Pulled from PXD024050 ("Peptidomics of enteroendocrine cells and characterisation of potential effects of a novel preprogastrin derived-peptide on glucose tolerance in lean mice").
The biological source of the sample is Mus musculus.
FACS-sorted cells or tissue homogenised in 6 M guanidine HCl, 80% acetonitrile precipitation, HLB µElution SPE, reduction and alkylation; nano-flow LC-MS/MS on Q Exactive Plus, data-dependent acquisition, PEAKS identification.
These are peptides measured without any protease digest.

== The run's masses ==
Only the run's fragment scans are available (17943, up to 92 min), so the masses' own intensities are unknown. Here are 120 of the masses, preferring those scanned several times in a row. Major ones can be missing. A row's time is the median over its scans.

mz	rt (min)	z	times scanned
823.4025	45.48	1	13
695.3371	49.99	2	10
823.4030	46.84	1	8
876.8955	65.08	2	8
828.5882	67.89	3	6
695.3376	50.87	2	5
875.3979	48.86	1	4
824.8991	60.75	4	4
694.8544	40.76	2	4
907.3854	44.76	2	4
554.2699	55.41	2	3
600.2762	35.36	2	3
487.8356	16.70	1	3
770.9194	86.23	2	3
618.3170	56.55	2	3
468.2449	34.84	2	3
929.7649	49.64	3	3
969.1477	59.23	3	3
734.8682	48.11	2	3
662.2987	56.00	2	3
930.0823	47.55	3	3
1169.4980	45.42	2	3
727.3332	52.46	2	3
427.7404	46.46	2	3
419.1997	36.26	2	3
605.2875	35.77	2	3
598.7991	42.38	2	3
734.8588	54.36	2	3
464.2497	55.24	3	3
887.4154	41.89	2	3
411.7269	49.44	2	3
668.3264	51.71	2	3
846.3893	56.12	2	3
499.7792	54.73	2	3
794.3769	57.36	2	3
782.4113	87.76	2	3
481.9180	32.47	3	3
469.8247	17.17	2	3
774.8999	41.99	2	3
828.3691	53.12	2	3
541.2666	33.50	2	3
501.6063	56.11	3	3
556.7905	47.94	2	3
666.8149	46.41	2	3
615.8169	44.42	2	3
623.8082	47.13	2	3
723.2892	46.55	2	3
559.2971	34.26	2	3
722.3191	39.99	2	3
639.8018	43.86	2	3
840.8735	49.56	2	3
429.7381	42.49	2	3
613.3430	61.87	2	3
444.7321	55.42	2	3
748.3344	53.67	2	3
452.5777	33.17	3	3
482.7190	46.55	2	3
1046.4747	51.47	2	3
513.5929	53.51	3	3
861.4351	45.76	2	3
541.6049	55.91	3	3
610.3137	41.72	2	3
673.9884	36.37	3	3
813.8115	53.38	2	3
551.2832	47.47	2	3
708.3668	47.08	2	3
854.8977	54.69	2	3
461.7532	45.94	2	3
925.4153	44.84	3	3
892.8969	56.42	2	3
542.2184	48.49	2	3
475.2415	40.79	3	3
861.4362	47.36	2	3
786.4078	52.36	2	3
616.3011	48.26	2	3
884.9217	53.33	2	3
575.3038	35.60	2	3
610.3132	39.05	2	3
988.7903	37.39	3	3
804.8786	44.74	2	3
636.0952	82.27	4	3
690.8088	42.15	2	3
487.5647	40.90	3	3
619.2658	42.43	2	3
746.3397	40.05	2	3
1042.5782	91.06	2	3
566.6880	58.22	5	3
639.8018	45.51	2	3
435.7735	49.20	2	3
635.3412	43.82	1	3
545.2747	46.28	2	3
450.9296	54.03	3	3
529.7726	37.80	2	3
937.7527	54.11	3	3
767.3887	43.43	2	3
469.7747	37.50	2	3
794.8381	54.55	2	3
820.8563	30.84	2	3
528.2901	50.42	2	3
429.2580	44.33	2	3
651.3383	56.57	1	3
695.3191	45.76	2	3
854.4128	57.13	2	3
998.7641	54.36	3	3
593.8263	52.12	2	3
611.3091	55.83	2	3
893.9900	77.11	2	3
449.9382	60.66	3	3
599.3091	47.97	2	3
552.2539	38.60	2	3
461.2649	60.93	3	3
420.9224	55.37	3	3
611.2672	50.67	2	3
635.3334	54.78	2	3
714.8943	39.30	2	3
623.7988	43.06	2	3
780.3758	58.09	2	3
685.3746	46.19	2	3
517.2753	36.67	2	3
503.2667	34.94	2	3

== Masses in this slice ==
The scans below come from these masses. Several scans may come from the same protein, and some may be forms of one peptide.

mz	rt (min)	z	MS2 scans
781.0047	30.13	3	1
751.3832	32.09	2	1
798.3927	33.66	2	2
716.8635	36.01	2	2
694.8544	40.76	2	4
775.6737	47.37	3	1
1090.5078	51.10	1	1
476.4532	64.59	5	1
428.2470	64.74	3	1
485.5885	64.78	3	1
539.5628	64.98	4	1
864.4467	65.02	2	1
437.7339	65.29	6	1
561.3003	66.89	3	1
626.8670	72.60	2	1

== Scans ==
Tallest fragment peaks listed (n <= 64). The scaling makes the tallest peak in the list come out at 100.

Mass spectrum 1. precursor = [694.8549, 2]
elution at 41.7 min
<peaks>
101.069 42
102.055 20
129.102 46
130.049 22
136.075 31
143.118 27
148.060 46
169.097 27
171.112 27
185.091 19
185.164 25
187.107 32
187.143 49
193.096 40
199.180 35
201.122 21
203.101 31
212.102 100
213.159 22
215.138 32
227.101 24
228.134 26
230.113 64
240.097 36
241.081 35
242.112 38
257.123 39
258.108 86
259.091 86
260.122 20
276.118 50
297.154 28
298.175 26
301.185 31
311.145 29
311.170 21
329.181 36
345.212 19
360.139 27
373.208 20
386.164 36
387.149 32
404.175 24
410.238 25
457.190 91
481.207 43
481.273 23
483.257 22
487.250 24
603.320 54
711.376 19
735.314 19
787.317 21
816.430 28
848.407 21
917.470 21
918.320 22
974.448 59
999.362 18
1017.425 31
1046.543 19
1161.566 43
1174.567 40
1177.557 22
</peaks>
Best candidate: ASAVGIGTTQVQQE [90%]
Annotation: 148.060 -> y1 | 276.118 -> y2 | 404.175 -> y3 | 230.113 -> b3 | 329.181 -> b4 | 130.049 -> y1-H2O | 258.108 -> y2-H2O | 259.091 -> y2-NH3 | 386.164 -> y3-H2O | 387.149 -> y3-NH3 | 212.102 -> b3-H2O | 311.170 -> b4-H2O | 481.273 -> b6-H2O | 301.185 -> a4 | 228.134 -> AVG internal | 102.055 -> immonium E
Another precursor seems to contribute: TTGIVMDSGDGVTH, charge 2, m/z 695.32; its peaks: 203.101 -> b2 | 257.123 -> y2 | 260.122 -> b3 | 373.208 -> b4 | 787.317 -> y8 | 1017.425 -> y10

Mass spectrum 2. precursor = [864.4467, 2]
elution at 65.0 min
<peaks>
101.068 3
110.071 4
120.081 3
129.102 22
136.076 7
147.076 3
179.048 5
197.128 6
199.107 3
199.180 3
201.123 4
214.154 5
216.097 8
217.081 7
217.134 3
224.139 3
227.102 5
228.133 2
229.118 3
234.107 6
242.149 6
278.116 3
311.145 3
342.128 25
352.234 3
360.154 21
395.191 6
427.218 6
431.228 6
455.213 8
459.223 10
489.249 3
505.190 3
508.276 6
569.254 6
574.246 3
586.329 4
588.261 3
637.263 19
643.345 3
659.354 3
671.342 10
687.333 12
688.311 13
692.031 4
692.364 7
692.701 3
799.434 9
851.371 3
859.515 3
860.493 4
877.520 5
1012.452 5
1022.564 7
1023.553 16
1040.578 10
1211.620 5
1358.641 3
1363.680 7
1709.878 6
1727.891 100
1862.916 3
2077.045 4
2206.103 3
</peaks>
Best candidate: QLKPPAELYPEDINT [90%]
Annotation: 234.107 -> y2 | 688.311 -> y6 | 851.371 -> y7 | 1358.641 -> y12 | 242.149 -> b2 | 1040.578 -> b9 | 216.097 -> y2-H2O | 217.081 -> y2-NH3 | 224.139 -> b2-H2O | 352.234 -> b3-H2O | 1022.564 -> b9-H2O | 1023.553 -> b9-NH3 | 1363.680 -> b12-H2O | 214.154 -> a2 | 342.128 -> PED internal | 395.191 -> PPAE internal | 455.213 -> PEDI internal | 505.190 -> YPED internal | 508.276 -> PPAEL internal | 569.254 -> PEDIN internal | 671.342 -> PPAELY internal | 136.076 -> immonium Y

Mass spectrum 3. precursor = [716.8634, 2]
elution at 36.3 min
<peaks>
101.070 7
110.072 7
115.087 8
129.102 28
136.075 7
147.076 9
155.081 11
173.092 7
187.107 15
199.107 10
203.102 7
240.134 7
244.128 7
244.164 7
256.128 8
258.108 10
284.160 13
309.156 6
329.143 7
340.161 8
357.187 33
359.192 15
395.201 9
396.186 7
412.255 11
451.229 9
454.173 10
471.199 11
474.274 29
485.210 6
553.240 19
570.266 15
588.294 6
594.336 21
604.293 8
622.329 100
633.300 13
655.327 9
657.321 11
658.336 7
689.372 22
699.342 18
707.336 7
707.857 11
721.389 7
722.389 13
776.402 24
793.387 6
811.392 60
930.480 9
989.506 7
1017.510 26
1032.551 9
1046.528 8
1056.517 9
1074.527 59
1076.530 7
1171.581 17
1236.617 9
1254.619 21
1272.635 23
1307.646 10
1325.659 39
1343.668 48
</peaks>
Best candidate: AERPPAPGPGSGPTAA [99%]
Annotation: 359.192 -> y4 | 657.321 -> y8 | 811.392 -> y10 | 1076.530 -> y13 | 357.187 -> b3 | 622.329 -> b6 | 776.402 -> b8 | 930.480 -> b10 | 1017.510 -> b11 | 1074.527 -> b12 | 1171.581 -> b13 | 1272.635 -> b14 | 1343.668 -> b15 | 244.128 -> y3-H2O | 793.387 -> y10-H2O | 340.161 -> b3-NH3 | 1056.517 -> b12-H2O | 1254.619 -> b14-H2O | 1325.659 -> b15-H2O | 173.092 -> a2 | 594.336 -> a6 | 1046.528 -> a12 | 707.857 -> parent-H2O++ | 155.081 -> PG internal | 199.107 -> PT internal | 256.128 -> GPT internal | 309.156 -> PGPG internal | 396.186 -> PGPGS internal

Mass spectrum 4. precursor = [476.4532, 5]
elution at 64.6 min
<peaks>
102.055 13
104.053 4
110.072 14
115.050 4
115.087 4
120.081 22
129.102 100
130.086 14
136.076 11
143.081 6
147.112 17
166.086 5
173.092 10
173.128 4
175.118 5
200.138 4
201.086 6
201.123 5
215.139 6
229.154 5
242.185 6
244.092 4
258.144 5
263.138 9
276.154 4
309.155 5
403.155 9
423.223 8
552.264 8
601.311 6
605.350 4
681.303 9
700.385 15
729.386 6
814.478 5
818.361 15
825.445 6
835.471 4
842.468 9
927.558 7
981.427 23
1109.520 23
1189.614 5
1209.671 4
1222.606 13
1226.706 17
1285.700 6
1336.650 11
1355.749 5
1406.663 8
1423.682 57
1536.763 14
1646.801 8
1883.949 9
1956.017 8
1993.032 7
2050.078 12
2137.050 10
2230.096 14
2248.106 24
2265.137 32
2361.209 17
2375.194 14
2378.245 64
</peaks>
Best candidate: IKKTQDQISNIKYHEEFEK [99%]
Annotation: 147.112 -> y1 | 276.154 -> y2 | 423.223 -> y3 | 552.264 -> y4 | 681.303 -> y5 | 818.361 -> y6 | 981.427 -> y7 | 1109.520 -> y8 | 1222.606 -> y9 | 1336.650 -> y10 | 1423.682 -> y11 | 1536.763 -> y12 | 2137.050 -> y17 | 2265.137 -> y18 | 242.185 -> b2 | 842.468 -> b7 | 1956.017 -> b16 | 129.102 -> y1-H2O | 130.086 -> y1-NH3 | 258.144 -> y2-H2O | 1406.663 -> y11-NH3 | 1646.801 -> y13-H2O | 2248.106 -> y18-NH3 | 825.445 -> b7-NH3 | 814.478 -> a7 | 1189.614 -> parent++ | 173.128 -> IS-CO internal | 201.123 -> IS internal | 244.092 -> QD internal | 102.055 -> immonium E | 110.072 -> immonium H | 120.081 -> immonium F | 136.076 -> immonium Y

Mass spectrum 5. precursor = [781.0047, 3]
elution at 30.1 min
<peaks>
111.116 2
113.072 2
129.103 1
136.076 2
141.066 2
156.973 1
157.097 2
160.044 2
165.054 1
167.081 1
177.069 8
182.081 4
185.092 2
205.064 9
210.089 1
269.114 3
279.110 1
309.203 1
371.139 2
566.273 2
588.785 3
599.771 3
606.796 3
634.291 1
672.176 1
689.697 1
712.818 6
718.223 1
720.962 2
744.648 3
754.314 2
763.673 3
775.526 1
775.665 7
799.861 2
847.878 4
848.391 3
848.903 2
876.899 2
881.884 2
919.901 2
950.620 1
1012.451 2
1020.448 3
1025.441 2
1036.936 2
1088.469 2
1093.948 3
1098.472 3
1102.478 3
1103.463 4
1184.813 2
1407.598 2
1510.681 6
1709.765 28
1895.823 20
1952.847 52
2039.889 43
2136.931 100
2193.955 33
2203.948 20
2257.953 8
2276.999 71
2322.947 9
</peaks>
Best candidate: M(ox)GPSGGEGVEPERREAQDSSSY [99%]
Annotation: 182.081 -> y1 | 269.114 -> y2 | 599.771 -> y10++ | 712.818 -> y12++ | 1709.765 -> y15 | 919.901 -> y16++ | 1895.823 -> y17 | 1952.847 -> y18 | 2039.889 -> y19 | 1020.448 -> y19++ | 2136.931 -> y20 | 2193.955 -> y21 | 205.064 -> b2 | 1036.936 -> b20++ | 1407.598 -> y12-NH3 | 1088.469 -> y21-H2O++ | 141.066 -> b2-CH4SO | 371.139 -> b4-H2O | 177.069 -> a2 | 129.103 -> GV-CO internal | 157.097 -> GV internal | 167.081 -> PS-H2O internal | 185.092 -> PS internal | 136.076 -> immonium Y

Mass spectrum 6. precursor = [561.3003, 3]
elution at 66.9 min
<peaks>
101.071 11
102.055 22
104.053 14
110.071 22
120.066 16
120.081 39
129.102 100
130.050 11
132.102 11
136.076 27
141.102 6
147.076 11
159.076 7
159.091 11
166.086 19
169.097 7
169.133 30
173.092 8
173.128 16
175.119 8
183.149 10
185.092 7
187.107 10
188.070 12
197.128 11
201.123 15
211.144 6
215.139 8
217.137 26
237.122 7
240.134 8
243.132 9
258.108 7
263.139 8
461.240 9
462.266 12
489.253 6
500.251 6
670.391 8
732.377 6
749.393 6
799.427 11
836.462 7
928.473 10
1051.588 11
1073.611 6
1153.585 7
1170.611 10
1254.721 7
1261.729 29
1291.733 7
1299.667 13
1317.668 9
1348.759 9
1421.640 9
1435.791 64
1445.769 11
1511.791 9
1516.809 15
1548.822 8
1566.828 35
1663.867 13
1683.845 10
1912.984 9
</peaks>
Best candidate: ARVITEEEKNFKAF [99%]
Annotation: 166.086 -> y1 | 237.122 -> y2 | 670.391 -> b6 | 799.427 -> b7 | 928.473 -> b8 | 1170.611 -> b10 | 1317.668 -> b11 | 1445.769 -> b12 | 1516.809 -> b13 | 1153.585 -> b10-NH3 | 1299.667 -> b11-H2O | 102.055 -> immonium E | 120.081 -> immonium F

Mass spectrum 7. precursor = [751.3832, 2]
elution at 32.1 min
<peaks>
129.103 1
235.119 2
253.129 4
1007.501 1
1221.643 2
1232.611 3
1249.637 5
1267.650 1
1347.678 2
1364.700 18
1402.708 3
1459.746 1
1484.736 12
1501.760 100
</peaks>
Best candidate: RRPTEQQQPQPH [60%]
Annotation: 253.129 -> y2 | 1249.637 -> b10 | 235.119 -> y2-H2O | 1007.501 -> b8-NH3 | 1232.611 -> b10-NH3 | 1221.643 -> a10 | 1501.760 -> parent

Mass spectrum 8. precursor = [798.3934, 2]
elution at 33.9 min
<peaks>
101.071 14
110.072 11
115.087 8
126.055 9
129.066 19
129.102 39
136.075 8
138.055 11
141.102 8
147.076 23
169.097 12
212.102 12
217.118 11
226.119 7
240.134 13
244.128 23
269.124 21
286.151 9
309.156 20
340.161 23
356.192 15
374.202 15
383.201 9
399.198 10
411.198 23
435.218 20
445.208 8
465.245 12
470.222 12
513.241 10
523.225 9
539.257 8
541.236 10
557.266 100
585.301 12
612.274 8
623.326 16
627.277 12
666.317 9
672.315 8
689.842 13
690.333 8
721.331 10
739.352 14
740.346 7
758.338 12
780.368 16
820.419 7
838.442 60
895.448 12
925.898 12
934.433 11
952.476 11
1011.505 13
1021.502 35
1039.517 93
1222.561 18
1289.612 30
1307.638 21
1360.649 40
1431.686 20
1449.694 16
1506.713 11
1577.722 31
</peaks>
Best candidate: KTGSPGGPGVGGSPGGGAAGA [99%]
Annotation: 147.076 -> y2 | 557.266 -> y8 | 758.338 -> y11 | 1011.505 -> y14 | 1222.561 -> y17 | 374.202 -> b4 | 585.301 -> b7 | 838.442 -> b10 | 895.448 -> b11 | 952.476 -> b12 | 1039.517 -> b13 | 1307.638 -> b17 | 689.842 -> b18++ | 1449.694 -> b19 | 1506.713 -> b20 | 129.066 -> y2-H2O | 740.346 -> y11-H2O | 356.192 -> b4-H2O | 820.419 -> b10-H2O | 1021.502 -> b13-H2O | 1289.612 -> b17-H2O | 1360.649 -> b18-H2O | 1431.686 -> b19-H2O | 212.102 -> PGG internal | 269.124 -> GGPG internal | 309.156 -> PGGP internal | 340.161 -> PGGGA internal | 411.198 -> PGGGAA internal | 465.245 -> PGGPGV internal

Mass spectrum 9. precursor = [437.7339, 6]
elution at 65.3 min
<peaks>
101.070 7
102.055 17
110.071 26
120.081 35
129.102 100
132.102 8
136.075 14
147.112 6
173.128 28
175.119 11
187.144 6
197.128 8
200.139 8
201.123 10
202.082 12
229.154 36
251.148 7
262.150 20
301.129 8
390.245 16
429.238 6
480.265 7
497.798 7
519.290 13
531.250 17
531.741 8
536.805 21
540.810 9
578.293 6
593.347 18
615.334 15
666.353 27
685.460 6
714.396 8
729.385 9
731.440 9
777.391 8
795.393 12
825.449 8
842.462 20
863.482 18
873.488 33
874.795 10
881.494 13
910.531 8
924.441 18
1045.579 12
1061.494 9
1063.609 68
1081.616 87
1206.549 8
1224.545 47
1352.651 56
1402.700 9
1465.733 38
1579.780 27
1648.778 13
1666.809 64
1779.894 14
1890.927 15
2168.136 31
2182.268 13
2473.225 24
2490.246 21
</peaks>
Against scan 4, the neutral mass is about 243.13 Da heavier. Shared peaks include scan 4's b7. Shifted by that mass: that scan's y1 to 390.245 (y3 here), y2 to 519.290 (y4 here), y3 to 666.353 (y5 here), y4 to 795.393 (y6 here), y5 to 924.441 (y7 here).
Best candidate: IKKTQDQISNIKYHEEFEKSR [99%]
Annotation: 175.119 -> y1 | 262.150 -> y2 | 390.245 -> y3 | 519.290 -> y4 | 666.353 -> y5 | 795.393 -> y6 | 924.441 -> y7 | 1061.494 -> y8 | 531.250 -> y8++ | 1224.545 -> y9 | 1352.651 -> y10 | 1465.733 -> y11 | 1579.780 -> y12 | 1666.809 -> y13 | 1779.894 -> y14 | 842.462 -> b7 | 777.391 -> y6-H2O | 1206.549 -> y9-H2O | 1890.927 -> y15-NH3 | 2490.246 -> y20-H2O | 825.449 -> b7-NH3 | 173.128 -> IS-CO internal | 201.123 -> IS internal | 202.082 -> SN internal | 301.129 -> YH internal | 101.070 -> immonium Q | 102.055 -> immonium E | 110.071 -> immonium H | 120.081 -> immonium F | 136.075 -> immonium Y

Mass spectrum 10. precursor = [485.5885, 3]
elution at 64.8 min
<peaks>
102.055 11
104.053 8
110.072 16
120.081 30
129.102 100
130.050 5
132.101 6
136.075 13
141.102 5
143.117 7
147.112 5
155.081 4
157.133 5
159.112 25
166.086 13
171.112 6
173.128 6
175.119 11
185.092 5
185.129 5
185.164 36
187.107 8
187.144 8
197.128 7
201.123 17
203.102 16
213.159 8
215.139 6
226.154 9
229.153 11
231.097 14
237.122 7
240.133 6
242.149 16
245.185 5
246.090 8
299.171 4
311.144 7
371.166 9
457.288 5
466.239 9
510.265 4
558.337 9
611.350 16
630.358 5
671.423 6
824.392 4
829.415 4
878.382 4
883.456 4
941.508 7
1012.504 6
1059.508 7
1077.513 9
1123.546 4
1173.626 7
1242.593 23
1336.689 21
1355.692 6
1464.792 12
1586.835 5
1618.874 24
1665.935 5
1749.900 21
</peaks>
Best candidate: VITEEEKNFKAF [99%]
Annotation: 166.086 -> y1 | 237.122 -> y2 | 883.456 -> y7 | 1012.504 -> y8 | 1242.593 -> y10 | 1355.692 -> y11 | 213.159 -> b2 | 829.415 -> b7 | 1123.546 -> y9-H2O | 185.164 -> a2 | 102.055 -> immonium E | 120.081 -> immonium F

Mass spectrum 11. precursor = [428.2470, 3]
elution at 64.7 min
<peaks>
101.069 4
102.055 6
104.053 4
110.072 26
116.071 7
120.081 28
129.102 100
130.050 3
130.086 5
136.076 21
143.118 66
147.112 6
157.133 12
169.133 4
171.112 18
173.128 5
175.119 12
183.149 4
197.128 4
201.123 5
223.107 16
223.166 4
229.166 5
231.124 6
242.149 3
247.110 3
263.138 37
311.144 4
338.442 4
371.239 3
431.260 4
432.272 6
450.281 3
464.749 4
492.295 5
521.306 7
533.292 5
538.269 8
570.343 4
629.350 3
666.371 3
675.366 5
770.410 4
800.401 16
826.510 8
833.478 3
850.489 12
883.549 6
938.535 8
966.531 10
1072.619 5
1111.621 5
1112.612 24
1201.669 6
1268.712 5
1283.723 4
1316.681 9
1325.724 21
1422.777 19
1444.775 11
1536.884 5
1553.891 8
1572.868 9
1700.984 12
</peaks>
Best candidate: GLALKHANSKPF [90%]
Annotation: 263.138 -> y2 | 800.401 -> y7 | 464.749 -> y8++ | 1112.612 -> y10 | 171.112 -> b2 | 242.149 -> b3 | 231.124 -> y4-NH3++ | 143.118 -> a2 | 450.281 -> ALKH internal | 110.072 -> immonium H | 120.081 -> immonium F

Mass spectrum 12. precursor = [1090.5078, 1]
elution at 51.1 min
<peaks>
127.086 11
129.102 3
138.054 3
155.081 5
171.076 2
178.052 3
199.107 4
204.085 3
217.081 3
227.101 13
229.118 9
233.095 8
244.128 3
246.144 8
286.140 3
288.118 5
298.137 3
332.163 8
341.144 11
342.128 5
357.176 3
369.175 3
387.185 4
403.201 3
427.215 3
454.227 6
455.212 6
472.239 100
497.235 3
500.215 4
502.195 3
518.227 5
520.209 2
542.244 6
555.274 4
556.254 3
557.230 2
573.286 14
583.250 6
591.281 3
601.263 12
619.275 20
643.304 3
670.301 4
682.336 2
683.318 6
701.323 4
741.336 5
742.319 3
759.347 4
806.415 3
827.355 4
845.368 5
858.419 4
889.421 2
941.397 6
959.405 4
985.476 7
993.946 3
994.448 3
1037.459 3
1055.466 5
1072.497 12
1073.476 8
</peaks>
Best candidate: TMVADTPENL [99%]
Annotation: 246.144 -> y2 | 472.239 -> y4 | 573.286 -> y5 | 759.347 -> y7 | 858.419 -> y8 | 233.095 -> b2 | 332.163 -> b3 | 403.201 -> b4 | 518.227 -> b5 | 619.275 -> b6 | 845.368 -> b8 | 959.405 -> b9 | 357.176 -> y3-H2O | 454.227 -> y4-H2O | 555.274 -> y5-H2O | 556.254 -> y5-NH3 | 670.301 -> y6-H2O | 741.336 -> y7-H2O | 742.319 -> y7-NH3 | 500.215 -> b5-H2O | 601.263 -> b6-H2O | 827.355 -> b8-H2O | 941.397 -> b9-H2O | 591.281 -> a6 | 1072.497 -> parent-H2O | 1073.476 -> parent-NH3 | 199.107 -> TP internal | 217.081 -> DT internal | 227.101 -> PE internal | 286.140 -> VAD internal | 288.118 -> ADT internal | 341.144 -> PEN internal | 387.185 -> VADT internal

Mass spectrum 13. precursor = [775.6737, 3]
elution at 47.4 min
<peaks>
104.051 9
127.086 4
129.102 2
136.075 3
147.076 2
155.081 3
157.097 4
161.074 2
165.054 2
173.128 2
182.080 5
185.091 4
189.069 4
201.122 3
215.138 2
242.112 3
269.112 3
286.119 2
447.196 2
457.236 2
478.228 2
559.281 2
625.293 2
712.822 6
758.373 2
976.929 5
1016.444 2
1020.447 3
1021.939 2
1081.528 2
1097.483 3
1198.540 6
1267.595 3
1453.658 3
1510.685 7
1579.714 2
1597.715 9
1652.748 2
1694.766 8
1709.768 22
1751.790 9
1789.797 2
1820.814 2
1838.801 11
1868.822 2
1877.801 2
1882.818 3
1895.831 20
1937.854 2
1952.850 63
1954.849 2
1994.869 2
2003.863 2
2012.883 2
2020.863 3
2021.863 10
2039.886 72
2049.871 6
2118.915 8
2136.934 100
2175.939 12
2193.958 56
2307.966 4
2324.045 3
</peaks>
Against scan 5, this peptide measures about 15.99 Da lighter. Recurring here: that scan's y12++, y15, y17, y18, y19, y19++, y20 and y21. Moved by the same mass: scan 5's b2 to 189.069.
Best candidate: MGPSGGEGVEPERREAQDSSSY [99%]
Annotation: 182.080 -> y1 | 269.112 -> y2 | 1198.540 -> y10 | 712.822 -> y12++ | 1652.748 -> y14 | 1709.768 -> y15 | 1838.801 -> y16 | 1895.831 -> y17 | 1952.850 -> y18 | 976.929 -> y18++ | 2039.886 -> y19 | 1020.447 -> y19++ | 2136.934 -> y20 | 2193.958 -> y21 | 1097.483 -> y21++ | 189.069 -> b2 | 286.119 -> b3 | 1882.818 -> b18 | 1820.814 -> y16-H2O | 2021.863 -> y19-H2O | 2118.915 -> y20-H2O | 2175.939 -> y21-H2O | 161.074 -> a2 | 127.086 -> GP-CO internal | 129.102 -> GV-CO internal | 155.081 -> GP internal | 157.097 -> GV internal | 185.091 -> PS internal | 242.112 -> GPS internal | 104.051 -> immonium M | 136.075 -> immonium Y

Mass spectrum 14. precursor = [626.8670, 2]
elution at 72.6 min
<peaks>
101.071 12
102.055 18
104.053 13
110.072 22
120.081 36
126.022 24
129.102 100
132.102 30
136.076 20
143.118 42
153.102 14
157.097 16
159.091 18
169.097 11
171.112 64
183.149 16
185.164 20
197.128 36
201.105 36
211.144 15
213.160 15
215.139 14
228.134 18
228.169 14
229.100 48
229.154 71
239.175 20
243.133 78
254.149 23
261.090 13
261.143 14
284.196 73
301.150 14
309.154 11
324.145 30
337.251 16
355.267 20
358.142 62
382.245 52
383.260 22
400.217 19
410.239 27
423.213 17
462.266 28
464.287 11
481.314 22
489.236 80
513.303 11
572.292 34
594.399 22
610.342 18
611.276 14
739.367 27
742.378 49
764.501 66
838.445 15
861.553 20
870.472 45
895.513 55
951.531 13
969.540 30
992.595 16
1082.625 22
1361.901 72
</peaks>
Best candidate: VAIVKPGVPMEI [90%]
Annotation: 132.102 -> y1 | 261.143 -> y2 | 489.236 -> y4 | 742.378 -> y7 | 870.472 -> y8 | 969.540 -> y9 | 1082.625 -> y10 | 171.112 -> b2 | 284.196 -> b3 | 764.501 -> b8 | 861.553 -> b9 | 992.595 -> b10 | 243.133 -> y2-H2O | 951.531 -> y9-H2O | 153.102 -> b2-H2O | 143.118 -> a2 | 254.149 -> PGV internal | 358.142 -> PME internal | 382.245 -> VKPG internal | 102.055 -> immonium E | 104.053 -> immonium M

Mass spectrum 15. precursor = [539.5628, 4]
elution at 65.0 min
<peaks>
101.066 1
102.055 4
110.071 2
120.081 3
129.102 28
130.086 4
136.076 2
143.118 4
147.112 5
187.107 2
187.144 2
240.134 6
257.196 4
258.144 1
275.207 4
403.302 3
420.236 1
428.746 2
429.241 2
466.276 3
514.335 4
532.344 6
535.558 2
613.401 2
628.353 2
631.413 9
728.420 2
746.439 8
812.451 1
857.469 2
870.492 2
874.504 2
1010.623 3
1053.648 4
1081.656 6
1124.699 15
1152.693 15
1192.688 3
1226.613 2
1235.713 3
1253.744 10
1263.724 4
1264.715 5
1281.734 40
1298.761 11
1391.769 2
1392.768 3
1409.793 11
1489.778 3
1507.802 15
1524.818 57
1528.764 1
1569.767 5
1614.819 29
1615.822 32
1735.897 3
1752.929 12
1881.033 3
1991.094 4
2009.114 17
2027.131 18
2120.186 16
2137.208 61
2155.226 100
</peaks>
Best candidate: GIRAKRAKEAAEQDVEKKK [99%]
Annotation: 147.112 -> y1 | 275.207 -> y2 | 403.302 -> y3 | 532.344 -> y4 | 631.413 -> y5 | 746.439 -> y6 | 874.504 -> y7 | 1010.623 -> b9 | 1081.656 -> b10 | 1152.693 -> b11 | 1281.734 -> b12 | 1409.793 -> b13 | 1524.818 -> b14 | 812.451 -> b15++ | 1752.929 -> b16 | 1881.033 -> b17 | 2009.114 -> b18 | 129.102 -> y1-H2O | 130.086 -> y1-NH3 | 257.196 -> y2-H2O | 514.335 -> y4-H2O | 613.401 -> y5-H2O | 857.469 -> y7-NH3 | 428.746 -> y7-H2O++ | 429.241 -> y7-NH3++ | 870.492 -> y15-H2O++ | 1263.724 -> b12-H2O | 1264.715 -> b12-NH3 | 1392.768 -> b13-NH3 | 1507.802 -> b14-NH3 | 1735.897 -> b16-NH3 | 1991.094 -> b18-H2O | 143.118 -> a2 | 1124.699 -> a11 | 1253.744 -> a12 | 2155.226 -> parent | 240.134 -> KE-H2O internal | 258.144 -> KE internal | 102.055 -> immonium E

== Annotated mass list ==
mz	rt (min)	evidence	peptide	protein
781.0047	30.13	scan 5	M(ox)GPSGGEGVEPERREAQDSSSY	Lasp1
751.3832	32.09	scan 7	RRPTEQQQPQPH (uncertain)	Lasp1, if the peptide is right
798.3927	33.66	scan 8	KTGSPGGPGVGGSPGGGAAGA	Dync1li1
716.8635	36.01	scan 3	AERPPAPGPGSGPTAA	Ahcyl2
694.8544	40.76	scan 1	ASAVGIGTTQVQQE	Immt
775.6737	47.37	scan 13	MGPSGGEGVEPERREAQDSSSY	Lasp1
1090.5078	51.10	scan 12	TMVADTPENL	Lasp1
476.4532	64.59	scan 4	IKKTQDQISNIKYHEEFEK	Lasp1
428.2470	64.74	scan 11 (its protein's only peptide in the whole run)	GLALKHANSKPF	Nudt5 (rests on one peptide)
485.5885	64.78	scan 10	VITEEEKNFKAF	Rpl13
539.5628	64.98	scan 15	GIRAKRAKEAAEQDVEKKK	Rpl13
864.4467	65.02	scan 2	QLKPPAELYPEDINT	Immt
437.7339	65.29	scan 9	IKKTQDQISNIKYHEEFEKSR	Lasp1
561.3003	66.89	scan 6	ARVITEEEKNFKAF	Rpl13
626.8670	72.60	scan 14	VAIVKPGVPMEI	Hyou1

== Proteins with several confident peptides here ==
- Scans 1 and 2: 2 peptides of MICOS complex subunit Mic60 (Immt, Q8CAQ8). These scans cover residues 672-686 and 744-757 of its 757 residues.
- Scans 4, 5, 9, 12 and 13: 4 peptides of LIM and SH3 domain protein 1 (Lasp1, Q61792). These scans cover residues 63-72 and 110-152 of its 263 residues. Scan 7 may belong here too.
- Scans 6, 10 and 15: 3 peptides of Large ribosomal subunit protein eL13 (Rpl13, P47963). These scans cover residues 166-179 and 193-211 of its 211 residues.